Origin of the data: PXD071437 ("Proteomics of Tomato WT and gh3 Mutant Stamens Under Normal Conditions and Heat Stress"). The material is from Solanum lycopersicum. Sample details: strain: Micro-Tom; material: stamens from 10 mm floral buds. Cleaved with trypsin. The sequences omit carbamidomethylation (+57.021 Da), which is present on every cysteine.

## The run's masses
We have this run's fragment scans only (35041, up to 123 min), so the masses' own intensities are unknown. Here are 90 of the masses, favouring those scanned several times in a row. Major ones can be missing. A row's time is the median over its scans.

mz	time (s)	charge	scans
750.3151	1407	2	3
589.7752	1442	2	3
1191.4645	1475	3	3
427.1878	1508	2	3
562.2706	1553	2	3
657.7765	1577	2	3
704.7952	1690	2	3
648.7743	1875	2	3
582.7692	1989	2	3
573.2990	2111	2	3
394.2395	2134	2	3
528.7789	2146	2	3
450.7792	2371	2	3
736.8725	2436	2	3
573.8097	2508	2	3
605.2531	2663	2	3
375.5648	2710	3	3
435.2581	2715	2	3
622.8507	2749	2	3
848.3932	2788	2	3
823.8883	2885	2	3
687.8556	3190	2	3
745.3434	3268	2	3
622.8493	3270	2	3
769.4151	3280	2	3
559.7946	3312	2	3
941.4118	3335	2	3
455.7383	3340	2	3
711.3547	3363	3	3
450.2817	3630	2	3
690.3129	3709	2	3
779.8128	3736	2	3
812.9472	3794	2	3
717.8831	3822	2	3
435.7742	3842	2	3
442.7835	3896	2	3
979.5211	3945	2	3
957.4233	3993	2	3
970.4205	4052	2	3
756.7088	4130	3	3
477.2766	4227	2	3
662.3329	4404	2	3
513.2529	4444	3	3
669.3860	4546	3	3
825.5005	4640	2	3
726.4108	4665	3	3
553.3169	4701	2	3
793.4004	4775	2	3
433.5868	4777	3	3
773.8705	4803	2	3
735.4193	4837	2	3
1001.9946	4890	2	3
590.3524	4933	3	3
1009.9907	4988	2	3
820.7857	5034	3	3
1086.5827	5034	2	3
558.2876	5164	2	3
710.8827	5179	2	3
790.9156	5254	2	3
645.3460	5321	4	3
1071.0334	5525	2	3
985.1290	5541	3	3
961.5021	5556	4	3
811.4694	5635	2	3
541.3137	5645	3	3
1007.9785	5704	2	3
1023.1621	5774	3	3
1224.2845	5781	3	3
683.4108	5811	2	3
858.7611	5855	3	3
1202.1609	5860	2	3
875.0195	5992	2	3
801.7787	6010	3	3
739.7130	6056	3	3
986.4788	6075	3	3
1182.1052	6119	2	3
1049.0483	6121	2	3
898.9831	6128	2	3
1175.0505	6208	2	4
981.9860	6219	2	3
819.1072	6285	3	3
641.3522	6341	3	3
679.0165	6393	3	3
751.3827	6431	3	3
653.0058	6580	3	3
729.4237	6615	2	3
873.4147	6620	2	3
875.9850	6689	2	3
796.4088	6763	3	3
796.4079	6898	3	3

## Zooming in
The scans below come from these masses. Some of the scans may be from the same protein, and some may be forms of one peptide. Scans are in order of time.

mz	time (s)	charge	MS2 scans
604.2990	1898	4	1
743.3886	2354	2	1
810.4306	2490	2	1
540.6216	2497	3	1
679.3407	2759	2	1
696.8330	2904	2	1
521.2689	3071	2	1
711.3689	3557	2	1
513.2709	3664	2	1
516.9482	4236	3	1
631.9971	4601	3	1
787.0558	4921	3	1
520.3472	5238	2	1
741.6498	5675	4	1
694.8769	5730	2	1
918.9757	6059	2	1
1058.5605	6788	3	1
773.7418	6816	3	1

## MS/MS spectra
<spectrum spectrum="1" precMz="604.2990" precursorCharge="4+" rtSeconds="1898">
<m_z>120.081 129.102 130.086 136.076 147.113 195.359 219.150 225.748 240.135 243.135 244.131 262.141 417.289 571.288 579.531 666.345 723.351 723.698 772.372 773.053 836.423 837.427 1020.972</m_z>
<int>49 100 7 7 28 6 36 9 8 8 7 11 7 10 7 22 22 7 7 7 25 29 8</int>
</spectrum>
Annotated peaks: none made
Possible peptides: unassigned

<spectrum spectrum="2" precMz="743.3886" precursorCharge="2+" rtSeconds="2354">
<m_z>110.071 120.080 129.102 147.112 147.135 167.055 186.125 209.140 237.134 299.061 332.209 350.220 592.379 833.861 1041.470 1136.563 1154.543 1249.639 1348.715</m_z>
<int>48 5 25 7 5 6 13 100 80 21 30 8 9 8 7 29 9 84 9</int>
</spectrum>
Annotated peaks: 147.112 is y1 | 592.379 is y5 | 1136.563 is y10 | 1249.639 is y11 | 1348.715 is y12 | 237.134 is b2 | 350.220 is b3 | 1041.470 is b9 | 1154.543 is b10 | 129.102 is y1-H2O | 332.209 is b3-H2O | 209.140 is a2 | 186.125 is int(GK) | 110.071 is immonium H | 120.080 is immonium F
Possible peptides:
- HVIGENDEFIGKK | confident, 99%
Protein: Triosephosphate isomerase, chloroplastic (A0A3Q7EU87)

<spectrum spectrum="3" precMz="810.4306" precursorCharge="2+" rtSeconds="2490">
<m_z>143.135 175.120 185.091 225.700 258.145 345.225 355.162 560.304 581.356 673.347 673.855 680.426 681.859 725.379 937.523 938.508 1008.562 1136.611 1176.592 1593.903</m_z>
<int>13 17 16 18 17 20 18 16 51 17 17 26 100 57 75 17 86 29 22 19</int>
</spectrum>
Annotated peaks: 175.120 is y1 | 345.225 is y3 | 581.356 is y5 | 680.426 is y6 | 937.523 is y8 | 1008.562 is y9 | 1136.611 is y10 | 681.859 is y12++ | 725.379 is y13++ | 258.145 is b3 | 560.304 is y10-NH3++ | 673.347 is y12-NH3++ | 185.091 is int(SP) | 355.162 is int(PEQ)
Possible peptides:
- VASPEQAQEVHVAVR | confident, 99%
Protein: Triosephosphate isomerase, chloroplastic (A0A3Q7EU87)

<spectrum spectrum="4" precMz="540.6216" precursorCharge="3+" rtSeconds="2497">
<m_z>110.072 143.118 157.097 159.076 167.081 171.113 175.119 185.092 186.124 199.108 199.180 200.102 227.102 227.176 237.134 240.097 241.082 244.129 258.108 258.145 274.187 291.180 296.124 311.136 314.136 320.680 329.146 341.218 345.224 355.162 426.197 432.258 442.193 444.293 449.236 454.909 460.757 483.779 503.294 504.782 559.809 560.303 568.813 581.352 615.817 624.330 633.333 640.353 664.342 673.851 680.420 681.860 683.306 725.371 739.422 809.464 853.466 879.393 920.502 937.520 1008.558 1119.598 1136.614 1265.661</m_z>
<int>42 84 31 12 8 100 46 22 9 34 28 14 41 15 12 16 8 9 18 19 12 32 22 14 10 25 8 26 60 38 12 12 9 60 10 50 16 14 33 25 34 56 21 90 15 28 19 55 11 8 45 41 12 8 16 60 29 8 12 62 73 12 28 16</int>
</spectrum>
The same neutral mass as scan 3, at another charge and at about the same time. Recurring here: scan 3's y3, y5, y6, y8, y9, y10, y12++ and y13++.
Annotated peaks: 175.119 is y1 | 274.187 is y2 | 345.224 is y3 | 444.293 is y4 | 581.352 is y5 | 291.180 is y5++ | 680.420 is y6 | 809.464 is y7 | 937.520 is y8 | 1008.558 is y9 | 504.782 is y9++ | 1136.614 is y10 | 568.813 is y10++ | 1265.661 is y11 | 633.333 is y11++ | 681.860 is y12++ | 454.909 is y12+++ | 725.371 is y13++ | 171.113 is b2 | 258.145 is b3 | 920.502 is y8-NH3 | 1119.598 is y10-NH3 | 559.809 is y10-H2O++ | 560.303 is y10-NH3++ | 624.330 is y11-H2O++ | 143.118 is a2 | 157.097 is int(SP-CO) | 159.076 is int(AS) | 167.081 is int(SP-H2O) | 185.092 is int(SP) | 199.108 is int(PE-CO) | 200.102 is int(QA) | 227.102 is int(PE) | 237.134 is int(VH) | 240.097 is int(EQ-H2O) | 258.108 is int(EQ) | 296.124 is int(SPE-H2O) | 311.136 is int(EQA-H2O) | 314.136 is int(SPE) | 329.146 is int(EQA) | 355.162 is int(PEQ) | 426.197 is int(PEQA) | 442.193 is int(SPEQ) | 110.072 is immonium H
Possible peptides:
- VASPEQAQEVHVAVR | confident, 99%
Protein: Triosephosphate isomerase, chloroplastic (A0A3Q7EU87)

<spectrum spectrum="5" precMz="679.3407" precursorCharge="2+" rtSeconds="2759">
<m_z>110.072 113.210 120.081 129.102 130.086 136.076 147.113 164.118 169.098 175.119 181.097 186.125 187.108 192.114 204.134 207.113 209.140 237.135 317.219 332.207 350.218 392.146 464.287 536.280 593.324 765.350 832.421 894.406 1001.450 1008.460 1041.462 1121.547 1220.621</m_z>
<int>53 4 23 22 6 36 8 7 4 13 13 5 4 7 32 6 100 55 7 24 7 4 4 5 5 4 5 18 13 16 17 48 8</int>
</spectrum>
Compared with scan 2, this peptide measures about 128.10 Da lighter. Recurring here: scan 2's b2, b3, b9 and y1. Moved by the same mass: that scan's y5 to 464.287 (y4 here), y10 to 1008.460 (y9 here), y11 to 1121.547 (y10 here), y12 to 1220.621 (y11 here).
Annotated peaks: 147.113 is y1 | 204.134 is y2 | 317.219 is y3 | 464.287 is y4 | 593.324 is y5 | 1008.460 is y9 | 1121.547 is y10 | 1220.621 is y11 | 237.135 is b2 | 350.218 is b3 | 536.280 is b5 | 765.350 is b7 | 1041.462 is b9 | 129.102 is y1-H2O | 130.086 is y1-NH3 | 186.125 is y2-H2O | 187.108 is y2-NH3 | 332.207 is b3-H2O | 209.140 is a2 | 392.146 is int(DEF) | 110.072 is immonium H | 120.081 is immonium F
Possible peptides:
- HVIGENDEFIGK | confident, 99%
Protein: Triosephosphate isomerase, chloroplastic (A0A3Q7EU87)

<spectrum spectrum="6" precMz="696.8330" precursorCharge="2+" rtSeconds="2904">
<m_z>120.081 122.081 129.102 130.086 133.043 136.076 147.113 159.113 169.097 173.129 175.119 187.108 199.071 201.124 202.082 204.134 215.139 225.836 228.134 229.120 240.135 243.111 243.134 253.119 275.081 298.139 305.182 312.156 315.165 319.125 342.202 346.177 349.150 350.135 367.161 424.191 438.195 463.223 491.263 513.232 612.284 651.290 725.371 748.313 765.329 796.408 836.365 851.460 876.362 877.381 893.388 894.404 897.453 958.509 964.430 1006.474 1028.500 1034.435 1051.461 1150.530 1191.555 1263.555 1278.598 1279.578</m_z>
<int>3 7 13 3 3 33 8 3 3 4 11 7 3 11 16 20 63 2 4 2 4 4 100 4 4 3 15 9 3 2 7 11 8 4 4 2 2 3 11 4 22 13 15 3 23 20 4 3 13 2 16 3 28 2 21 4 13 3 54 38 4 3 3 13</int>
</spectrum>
Annotated peaks: 147.113 is y1 | 204.134 is y2 | 305.182 is y3 | 491.263 is y4 | 651.290 is y5 | 765.329 is y6 | 893.388 is y7 | 964.430 is y8 | 1051.461 is y9 | 1150.530 is y10 | 1279.578 is y11 | 243.134 is b2 | 342.202 is b3 | 129.102 is y1-H2O | 130.086 is y1-NH3 | 187.108 is y2-NH3 | 748.313 is y6-NH3 | 876.362 is y7-NH3 | 438.195 is y7-H2O++ | 1034.435 is y9-NH3 | 215.139 is a2 | 201.124 is int(EV-CO) | 229.120 is int(EV) | 243.111 is int(QN) | 275.081 is int(NC) | 133.043 is immonium C(cam)
Possible peptides:
- IEVSAQNCWTGK | confident, 99%
Protein: Triosephosphate isomerase, chloroplastic (A0A3Q7EU87)

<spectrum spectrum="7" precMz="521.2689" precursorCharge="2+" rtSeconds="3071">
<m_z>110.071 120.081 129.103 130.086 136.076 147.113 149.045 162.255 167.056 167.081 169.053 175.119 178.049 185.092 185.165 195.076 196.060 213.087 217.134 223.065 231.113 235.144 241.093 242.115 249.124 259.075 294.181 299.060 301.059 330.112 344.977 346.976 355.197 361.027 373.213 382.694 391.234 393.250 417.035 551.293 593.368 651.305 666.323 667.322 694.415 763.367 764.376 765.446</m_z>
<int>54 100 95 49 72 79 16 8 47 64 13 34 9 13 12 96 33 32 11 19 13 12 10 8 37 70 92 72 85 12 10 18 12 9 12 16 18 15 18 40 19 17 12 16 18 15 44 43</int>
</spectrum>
Annotated peaks: 147.113 is y1 | 294.181 is y2 | 393.250 is y3 | 593.368 is y5 | 694.415 is y6 | 765.446 is y7 | 129.103 is y1-H2O | 130.086 is y1-NH3 | 213.087 is b2-CH4SO | 259.075 is b2-H2O | 330.112 is b3-H2O | 120.081 is immonium F
Possible peptides:
- EM(ox)ATSIVFK | confident, 99%
Protein: Phosphotransferase (Hxk2, A0A3Q7GWB5)

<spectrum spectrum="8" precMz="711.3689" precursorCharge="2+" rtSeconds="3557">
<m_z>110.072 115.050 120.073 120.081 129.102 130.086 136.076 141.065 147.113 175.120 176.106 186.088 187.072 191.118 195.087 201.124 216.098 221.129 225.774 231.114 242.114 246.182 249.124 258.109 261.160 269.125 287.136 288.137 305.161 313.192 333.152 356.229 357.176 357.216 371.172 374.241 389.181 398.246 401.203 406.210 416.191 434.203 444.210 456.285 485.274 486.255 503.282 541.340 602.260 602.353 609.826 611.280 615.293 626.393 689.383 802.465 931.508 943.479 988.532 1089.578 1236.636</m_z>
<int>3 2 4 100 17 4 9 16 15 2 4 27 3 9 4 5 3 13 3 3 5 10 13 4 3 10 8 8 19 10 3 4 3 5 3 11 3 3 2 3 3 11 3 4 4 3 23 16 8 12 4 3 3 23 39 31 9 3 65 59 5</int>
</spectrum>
Annotated peaks: 147.113 is y1 | 246.182 is y2 | 374.241 is y3 | 503.282 is y4 | 602.353 is y5 | 689.383 is y6 | 802.465 is y7 | 931.508 is y8 | 988.532 is y9 | 1089.578 is y10 | 1236.636 is y11 | 115.050 is b2 | 186.088 is b3 | 333.152 is b4 | 434.203 is b5 | 129.102 is y1-H2O | 130.086 is y1-NH3 | 356.229 is y3-H2O | 357.216 is y3-NH3 | 485.274 is y4-H2O | 486.255 is y4-NH3 | 609.826 is y11-H2O++ | 416.191 is b5-H2O | 602.260 is b7-H2O | 305.161 is a4 | 406.210 is a5 | 187.072 is int(GE) | 201.124 is int(IS) | 221.129 is int(FT-CO) | 231.114 is int(FT-H2O) | 249.124 is int(FT) | 258.109 is int(EQ) | 357.176 is int(VEQ) | 401.203 is int(TGEI) | 444.210 is int(SVEQ) | 120.081 is immonium F
Possible peptides:
- GGAFTGEISVEQVK | confident, 99%
Protein: Triosephosphate isomerase, chloroplastic (A0A3Q7EU87)

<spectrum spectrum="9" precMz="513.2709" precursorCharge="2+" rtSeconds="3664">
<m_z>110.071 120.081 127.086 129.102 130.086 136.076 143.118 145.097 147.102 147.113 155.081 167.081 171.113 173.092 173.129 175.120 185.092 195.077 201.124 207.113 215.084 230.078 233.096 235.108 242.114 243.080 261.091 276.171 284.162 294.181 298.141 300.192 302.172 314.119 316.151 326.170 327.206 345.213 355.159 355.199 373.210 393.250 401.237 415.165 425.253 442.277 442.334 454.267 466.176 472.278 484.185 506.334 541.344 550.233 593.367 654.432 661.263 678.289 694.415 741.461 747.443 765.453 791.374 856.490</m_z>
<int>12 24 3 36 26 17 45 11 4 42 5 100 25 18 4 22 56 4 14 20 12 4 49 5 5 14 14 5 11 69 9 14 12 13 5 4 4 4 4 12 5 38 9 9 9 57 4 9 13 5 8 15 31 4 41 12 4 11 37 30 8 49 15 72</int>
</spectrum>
Against scan 7, this peptide measures about 16.00 Da lighter. The peaks in common include that scan's y1, y2, y3, y5, y6 and y7.
Annotated peaks: 147.113 is y1 | 294.181 is y2 | 393.250 is y3 | 506.334 is y4 | 593.367 is y5 | 694.415 is y6 | 765.453 is y7 | 261.091 is b2 | 129.102 is y1-H2O | 130.086 is y1-NH3 | 276.171 is y2-H2O | 747.443 is y7-H2O | 243.080 is b2-H2O | 314.119 is b3-H2O | 415.165 is b4-H2O | 233.096 is a2 | 284.162 is int(TSI-H2O) | 300.192 is int(SIV) | 302.172 is int(TSI) | 373.210 is int(ATSI) | 401.237 is int(TSIV) | 120.081 is immonium F
Possible peptides:
- EMATSIVFK | confident, 99%
Protein: Phosphotransferase (Hxk2, A0A3Q7GWB5)

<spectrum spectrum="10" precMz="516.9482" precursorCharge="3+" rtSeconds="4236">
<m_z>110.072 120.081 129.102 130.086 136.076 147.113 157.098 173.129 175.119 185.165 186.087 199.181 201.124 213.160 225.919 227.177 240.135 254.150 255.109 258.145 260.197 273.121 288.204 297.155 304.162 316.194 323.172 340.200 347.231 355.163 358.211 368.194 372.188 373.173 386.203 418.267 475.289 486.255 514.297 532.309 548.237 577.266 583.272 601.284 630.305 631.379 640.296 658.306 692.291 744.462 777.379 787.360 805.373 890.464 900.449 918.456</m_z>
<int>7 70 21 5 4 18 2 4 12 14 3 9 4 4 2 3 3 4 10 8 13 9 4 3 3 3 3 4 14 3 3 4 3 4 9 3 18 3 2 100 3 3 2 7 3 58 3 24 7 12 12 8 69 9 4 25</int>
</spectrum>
Annotated peaks: 147.113 is y1 | 260.197 is y2 | 347.231 is y3 | 418.267 is y4 | 475.289 is y5 | 532.309 is y6 | 631.379 is y7 | 316.194 is y7++ | 744.462 is y8 | 258.145 is b2 | 373.173 is b3 | 486.255 is b4 | 601.284 is b5 | 658.306 is b6 | 805.373 is b7 | 918.456 is b8 | 129.102 is y1-H2O | 130.086 is y1-NH3 | 201.124 is y4-NH3++ | 514.297 is y6-H2O | 240.135 is b2-H2O | 355.163 is b3-H2O | 583.272 is b5-H2O | 640.296 is b6-H2O | 787.360 is b7-H2O | 900.449 is b8-H2O | 777.379 is a7 | 890.464 is a8 | 157.098 is int(VG) | 185.165 is int(LV-CO) | 186.087 is int(GGA) | 213.160 is int(LV) | 273.121 is int(GGAS) | 120.081 is immonium F
Possible peptides:
- KEDIDGFLVGGASLK | confident, 99%
Protein: Triosephosphate isomerase, chloroplastic (A0A3Q7EU87)

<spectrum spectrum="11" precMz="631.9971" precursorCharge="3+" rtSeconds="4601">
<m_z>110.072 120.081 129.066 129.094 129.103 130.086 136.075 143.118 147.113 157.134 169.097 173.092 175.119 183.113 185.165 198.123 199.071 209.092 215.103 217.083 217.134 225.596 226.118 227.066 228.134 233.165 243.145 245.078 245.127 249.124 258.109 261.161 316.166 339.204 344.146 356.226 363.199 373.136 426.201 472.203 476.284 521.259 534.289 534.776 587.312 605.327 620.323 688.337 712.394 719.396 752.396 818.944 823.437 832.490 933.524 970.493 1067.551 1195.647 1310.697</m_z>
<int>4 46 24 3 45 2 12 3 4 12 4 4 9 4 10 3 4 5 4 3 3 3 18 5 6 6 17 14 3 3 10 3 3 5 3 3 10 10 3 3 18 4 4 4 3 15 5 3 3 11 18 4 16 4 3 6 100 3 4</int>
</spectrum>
Annotated peaks: 175.119 is y1 | 363.199 is y3 | 476.284 is y4 | 605.327 is y5 | 752.396 is y6 | 823.437 is y7 | 970.493 is y8 | 1067.551 is y9 | 1195.647 is y10 | 818.944 is y14++ | 129.066 is b2 | 258.109 is b3 | 373.136 is b4 | 472.203 is b5 | 587.312 is y5-H2O | 215.103 is int(DV) | 217.083 is int(ED-CO) | 217.134 is int(PF-CO) | 227.066 is int(ED-H2O) | 228.134 is int(IN) | 243.145 is int(NK) | 245.078 is int(ED) | 245.127 is int(PF) | 316.166 is int(PFA) | 344.146 is int(EDV) | 120.081 is immonium F
Possible peptides:
- GAEDVINKPFAFELSTR | confident, 99%
Protein: PH domain-containing protein (LOC101257478, A0A3Q7H1R5)

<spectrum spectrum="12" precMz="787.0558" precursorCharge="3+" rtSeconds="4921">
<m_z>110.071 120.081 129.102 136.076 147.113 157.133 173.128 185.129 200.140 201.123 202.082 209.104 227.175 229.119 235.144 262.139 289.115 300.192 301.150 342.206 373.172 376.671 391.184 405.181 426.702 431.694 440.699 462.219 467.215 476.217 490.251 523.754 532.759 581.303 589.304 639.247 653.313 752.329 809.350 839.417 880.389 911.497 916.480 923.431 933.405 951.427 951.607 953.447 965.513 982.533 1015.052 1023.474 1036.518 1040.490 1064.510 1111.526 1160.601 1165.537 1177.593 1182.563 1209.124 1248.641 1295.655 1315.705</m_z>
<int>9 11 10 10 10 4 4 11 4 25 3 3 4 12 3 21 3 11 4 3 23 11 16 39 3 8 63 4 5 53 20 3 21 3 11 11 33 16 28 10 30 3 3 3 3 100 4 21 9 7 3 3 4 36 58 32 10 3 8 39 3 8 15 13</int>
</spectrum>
Annotated peaks: 147.113 is y1 | 262.139 is y2 | 391.184 is y3 | 490.251 is y4 | 653.313 is y5 | 839.417 is y7 | 1040.490 is y9 | 1111.526 is y10 | 1182.563 is y11 | 1295.655 is y12 | 209.104 is b2 | 639.247 is b7 | 752.329 is b8 | 376.671 is b8++ | 809.350 is b9 | 405.181 is b9++ | 880.389 is b10 | 440.699 is b10++ | 951.427 is b11 | 476.217 is b11++ | 1064.510 is b12 | 532.759 is b12++ | 1177.593 is b13 | 589.304 is b13++ | 1248.641 is b14 | 129.102 is y1-H2O | 373.172 is y3-H2O | 1165.537 is y11-NH3 | 431.694 is b10-H2O++ | 467.215 is b11-H2O++ | 523.754 is b12-H2O++ | 923.431 is a11 | 1036.518 is a12 | 157.133 is int(AL-CO) | 185.129 is int(AL) | 201.123 is int(VE-CO) | 202.082 is int(SN) | 227.175 is int(LL) | 229.119 is int(VE) | 289.115 is int(SNS) | 301.150 is int(NSV) | 110.071 is immonium H | 136.076 is immonium Y
Possible peptides:
- HANDGSGIGAALLAASNSVYVEDK | confident, 99%
Protein: Phosphotransferase (Hxk2, A0A3Q7GWB5)

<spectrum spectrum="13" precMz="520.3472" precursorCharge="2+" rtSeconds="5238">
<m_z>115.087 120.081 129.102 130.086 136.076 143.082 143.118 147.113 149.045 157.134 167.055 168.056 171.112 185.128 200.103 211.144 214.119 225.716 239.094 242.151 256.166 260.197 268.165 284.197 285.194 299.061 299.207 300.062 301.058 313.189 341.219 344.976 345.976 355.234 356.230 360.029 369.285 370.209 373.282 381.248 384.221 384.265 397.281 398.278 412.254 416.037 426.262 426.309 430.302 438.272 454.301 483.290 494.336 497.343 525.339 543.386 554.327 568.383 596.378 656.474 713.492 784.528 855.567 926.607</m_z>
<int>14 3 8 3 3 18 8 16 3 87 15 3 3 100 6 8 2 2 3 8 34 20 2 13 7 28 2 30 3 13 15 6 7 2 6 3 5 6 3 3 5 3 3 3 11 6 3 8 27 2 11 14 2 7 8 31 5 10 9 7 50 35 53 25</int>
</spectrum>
Annotated peaks: 147.113 is y1 | 260.197 is y2 | 373.282 is y3 | 430.302 is y4 | 543.386 is y5 | 656.474 is y6 | 713.492 is y7 | 784.528 is y8 | 855.567 is y9 | 926.607 is y10 | 185.128 is b2 | 256.166 is b3 | 384.221 is b5 | 129.102 is y1-H2O | 130.086 is y1-NH3 | 157.134 is a2 | 356.230 is a5 | 115.087 is int(AA-CO) | 143.082 is int(AA) | 143.118 is int(GI-CO) | 171.112 is int(GI) | 200.103 is int(AAG) | 214.119 is int(AAA) | 242.151 is int(AGI) | 284.197 is int(GIL) | 313.189 is int(AAGI) | 341.219 is int(GILG) | 355.234 is int(AGIL) | 397.281 is int(ILGI)
Possible peptides:
- LAAAGILGIIK | confident, 99%
Protein: Phosphotransferase (Hxk2, A0A3Q7GWB5)

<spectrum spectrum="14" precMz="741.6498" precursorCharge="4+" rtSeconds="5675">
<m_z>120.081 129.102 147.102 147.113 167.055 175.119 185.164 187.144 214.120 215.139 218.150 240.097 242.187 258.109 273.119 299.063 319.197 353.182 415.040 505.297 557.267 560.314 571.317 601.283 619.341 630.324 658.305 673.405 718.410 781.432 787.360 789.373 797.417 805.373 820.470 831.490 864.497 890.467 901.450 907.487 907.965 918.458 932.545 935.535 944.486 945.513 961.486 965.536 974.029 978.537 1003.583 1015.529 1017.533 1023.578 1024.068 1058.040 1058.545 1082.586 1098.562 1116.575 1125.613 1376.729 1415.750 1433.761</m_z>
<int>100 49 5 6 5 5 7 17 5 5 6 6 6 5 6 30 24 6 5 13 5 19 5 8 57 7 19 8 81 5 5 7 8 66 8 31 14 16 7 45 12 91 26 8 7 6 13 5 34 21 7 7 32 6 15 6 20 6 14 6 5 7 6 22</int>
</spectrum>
Compared with scan 10, this peptide measures about 1414.75 Da heavier. The peaks in common include that scan's b5, b6, b7, b8 and y1. Shifted by that mass, divided by the ion's charge: that scan's y7++ to 1023.578 (y21++ here).
Annotated peaks: 147.113 is y1 | 218.150 is y2 | 319.197 is y3 | 505.297 is y5 | 619.341 is y6 | 718.410 is y7 | 831.490 is y8 | 932.545 is y9 | 1003.583 is y10 | 1376.729 is y13 | 1433.761 is y14 | 781.432 is y15++ | 945.513 is y19++ | 974.029 is y20++ | 1023.578 is y21++ | 601.283 is b5 | 658.305 is b6 | 805.373 is b7 | 918.458 is b8 | 1017.533 is b9 | 129.102 is y1-H2O | 1415.750 is y14-H2O | 787.360 is b7-H2O | 1058.040 is b21-H2O++ | 1058.545 is b21-NH3++ | 890.467 is a8 | 187.144 is int(TI-CO) | 214.120 is int(VN) | 215.139 is int(TI) | 242.187 is int(LK) | 273.119 is int(GGAS) | 120.081 is immonium F
Possible peptides:
- KEDIDGFLVGGASLKGPEFATIVNSVTAK | confident, 99%
Protein: Triosephosphate isomerase, chloroplastic (A0A3Q7EU87)

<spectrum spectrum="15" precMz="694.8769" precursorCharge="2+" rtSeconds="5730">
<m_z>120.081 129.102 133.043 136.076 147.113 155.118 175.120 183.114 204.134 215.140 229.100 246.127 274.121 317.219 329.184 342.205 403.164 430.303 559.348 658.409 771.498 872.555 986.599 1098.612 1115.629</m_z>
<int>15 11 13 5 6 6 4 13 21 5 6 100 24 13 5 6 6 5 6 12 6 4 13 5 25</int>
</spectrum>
Annotated peaks: 147.113 is y1 | 204.134 is y2 | 317.219 is y3 | 430.303 is y4 | 559.348 is y5 | 658.409 is y6 | 771.498 is y7 | 872.555 is y8 | 986.599 is y9 | 1115.629 is y10 | 274.121 is b2 | 403.164 is b3 | 129.102 is y1-H2O | 1098.612 is y10-NH3 | 133.043 is a1 | 246.127 is a2 | 215.140 is int(TL) | 329.184 is int(NTL) | 342.205 is int(LVE)
Possible peptides:
- CLENTLVELLGK | confident, 99%
Protein: Phosphotransferase (Hxk2, A0A3Q7GWB5)

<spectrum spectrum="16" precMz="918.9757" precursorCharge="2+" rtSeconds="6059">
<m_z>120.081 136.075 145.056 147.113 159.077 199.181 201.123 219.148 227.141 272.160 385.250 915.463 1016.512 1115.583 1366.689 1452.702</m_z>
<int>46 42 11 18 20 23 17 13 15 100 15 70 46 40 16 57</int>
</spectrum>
Annotated peaks: 147.113 is y1 | 915.463 is y7 | 1016.512 is y8 | 1115.583 is y9 | 1452.702 is y12 | 159.077 is b2 | 272.160 is b3 | 385.250 is b4 | 201.123 is int(IS) | 120.081 is immonium F | 136.075 is immonium Y
Possible peptides:
- SALISSYVTPVDFFYK | fairly confident, 90%
Protein: Sulfite oxidase (SO, A0A3Q7FE34)

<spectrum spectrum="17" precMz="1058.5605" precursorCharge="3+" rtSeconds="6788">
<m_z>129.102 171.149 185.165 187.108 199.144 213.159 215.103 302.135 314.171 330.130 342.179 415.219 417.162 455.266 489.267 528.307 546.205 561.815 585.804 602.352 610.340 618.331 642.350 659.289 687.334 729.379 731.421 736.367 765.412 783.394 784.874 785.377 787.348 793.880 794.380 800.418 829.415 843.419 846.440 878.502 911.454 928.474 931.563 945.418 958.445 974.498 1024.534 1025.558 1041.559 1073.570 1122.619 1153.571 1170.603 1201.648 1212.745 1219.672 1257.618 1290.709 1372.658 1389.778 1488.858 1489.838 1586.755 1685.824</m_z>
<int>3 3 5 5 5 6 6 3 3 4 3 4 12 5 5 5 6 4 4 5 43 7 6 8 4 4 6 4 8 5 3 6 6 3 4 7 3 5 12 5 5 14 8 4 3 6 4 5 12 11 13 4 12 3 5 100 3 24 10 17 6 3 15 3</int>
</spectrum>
Annotated peaks: 489.267 is y4 | 602.352 is y5 | 765.412 is y6 | 878.502 is y7 | 1025.558 is y8 | 1122.619 is y9 | 561.815 is y9++ | 1219.672 is y10 | 610.340 is y10++ | 1290.709 is y11 | 1389.778 is y12 | 1488.858 is y13 | 213.159 is b2 | 415.219 is b4 | 528.307 is b5 | 642.350 is b6 | 729.379 is b7 | 800.418 is b8 | 928.474 is b9 | 1041.559 is b10 | 1170.603 is b11 | 1372.658 is b13 | 1586.755 is b15 | 1685.824 is b16 | 129.102 is y1-H2O | 783.394 is b8-NH3 | 911.454 is b9-NH3 | 1024.534 is b10-NH3 | 1153.571 is b11-NH3 | 185.165 is a2 | 171.149 is int(VV-CO) | 187.108 is int(VS) | 199.144 is int(VV) | 215.103 is int(DV) | 302.135 is int(VSD) | 314.171 is int(VDV) | 330.130 is int(DVD) | 342.179 is int(PPF) | 417.162 is int(SDVD) | 455.266 is int(PPFL) | 618.331 is int(PPFLY)
Possible peptides:
- LVSDLNSAQLESDVDVVVAPPFLYIDQVK | confident, 99%
Protein: Triosephosphate isomerase, chloroplastic (A0A3Q7EU87)

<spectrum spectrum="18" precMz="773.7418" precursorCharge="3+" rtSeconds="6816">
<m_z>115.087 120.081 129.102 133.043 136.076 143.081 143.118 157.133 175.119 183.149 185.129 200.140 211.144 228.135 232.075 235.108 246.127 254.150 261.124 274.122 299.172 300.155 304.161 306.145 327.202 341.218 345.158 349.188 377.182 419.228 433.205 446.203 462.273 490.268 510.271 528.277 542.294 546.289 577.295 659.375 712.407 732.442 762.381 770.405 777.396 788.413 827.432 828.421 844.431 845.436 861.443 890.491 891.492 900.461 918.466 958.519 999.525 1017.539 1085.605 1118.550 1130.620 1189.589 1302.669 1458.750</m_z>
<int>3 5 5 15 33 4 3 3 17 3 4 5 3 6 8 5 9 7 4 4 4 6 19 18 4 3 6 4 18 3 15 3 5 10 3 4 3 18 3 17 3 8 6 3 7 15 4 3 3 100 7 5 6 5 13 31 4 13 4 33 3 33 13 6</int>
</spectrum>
Annotated peaks: 175.119 is y1 | 304.161 is y2 | 433.205 is y3 | 546.289 is y4 | 659.375 is y5 | 788.413 is y6 | 845.436 is y7 | 958.519 is y8 | 1118.550 is y9 | 1189.589 is y10 | 1302.669 is y11 | 1458.750 is y13 | 143.081 is b2 | 306.145 is b3 | 377.182 is b4 | 490.268 is b5 | 577.295 is b6 | 762.381 is b8 | 861.443 is b9 | 918.466 is b10 | 1017.539 is b11 | 1130.620 is b12 | 528.277 is y4-H2O | 770.405 is y6-H2O | 827.432 is y7-H2O | 900.461 is b10-H2O | 999.525 is b11-H2O | 115.087 is a2 | 349.188 is a4 | 462.273 is a5 | 157.133 is int(AL-CO) | 185.129 is int(AL) | 232.075 is int(AC) | 235.108 is int(AY) | 246.127 is int(CI-CO) | 274.122 is int(CI) | 300.155 is int(IGE) | 341.218 is int(GVIA) | 345.158 is int(IAC) | 419.228 is int(AYAL) | 133.043 is immonium C(cam) | 136.076 is immonium Y
Possible peptides:
- AAYALSQGVGVIACIGELLEER | confident, 99%
Protein: Triosephosphate isomerase, chloroplastic (A0A3Q7EU87)

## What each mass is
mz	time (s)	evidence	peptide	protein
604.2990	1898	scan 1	unknown	-
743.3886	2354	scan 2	HVIGENDEFIGKK	Triosephosphate isomerase, chloroplastic (A0A3Q7EU87)
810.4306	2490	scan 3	VASPEQAQEVHVAVR	Triosephosphate isomerase, chloroplastic (A0A3Q7EU87)
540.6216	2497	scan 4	VASPEQAQEVHVAVR	Triosephosphate isomerase, chloroplastic (A0A3Q7EU87)
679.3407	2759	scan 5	HVIGENDEFIGK	Triosephosphate isomerase, chloroplastic (A0A3Q7EU87)
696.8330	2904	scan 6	IEVSAQNCWTGK	Triosephosphate isomerase, chloroplastic (A0A3Q7EU87)
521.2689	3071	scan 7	EM(ox)ATSIVFK	Hxk2
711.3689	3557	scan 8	GGAFTGEISVEQVK	Triosephosphate isomerase, chloroplastic (A0A3Q7EU87)
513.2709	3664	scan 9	EMATSIVFK	Hxk2
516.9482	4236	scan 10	KEDIDGFLVGGASLK	Triosephosphate isomerase, chloroplastic (A0A3Q7EU87)
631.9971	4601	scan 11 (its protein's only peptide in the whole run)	GAEDVINKPFAFELSTR	PH domain-containing protein (A0A3Q7H1R5) (rests on one peptide)
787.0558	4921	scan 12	HANDGSGIGAALLAASNSVYVEDK	Hxk2
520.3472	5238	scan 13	LAAAGILGIIK	Hxk2
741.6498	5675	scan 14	KEDIDGFLVGGASLKGPEFATIVNSVTAK	Triosephosphate isomerase, chloroplastic (A0A3Q7EU87)
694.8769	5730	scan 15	CLENTLVELLGK	Hxk2
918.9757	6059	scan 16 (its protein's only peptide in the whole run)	SALISSYVTPVDFFYK	Sulfite oxidase (A0A3Q7FE34) (rests on one peptide)
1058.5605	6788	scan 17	LVSDLNSAQLESDVDVVVAPPFLYIDQVK	Triosephosphate isomerase, chloroplastic (A0A3Q7EU87)
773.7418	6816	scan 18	AAYALSQGVGVIACIGELLEER	Triosephosphate isomerase, chloroplastic (A0A3Q7EU87)

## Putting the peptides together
- Scans 2, 3, 4, 5, 6, 8, 10, 14, 17 and 18: 9 peptides of Triosephosphate isomerase, chloroplastic (A0A3Q7EU87). These scans cover residues 95-123, 130-155, 171-205, 237-251 and 285-313 of its 317 residues.
- Scans 7, 9, 12, 13 and 15: 4 peptides of Phosphotransferase (Hxk2, A0A3Q7GWB5). These scans cover residues 409-419 and 452-496 of its 496 residues.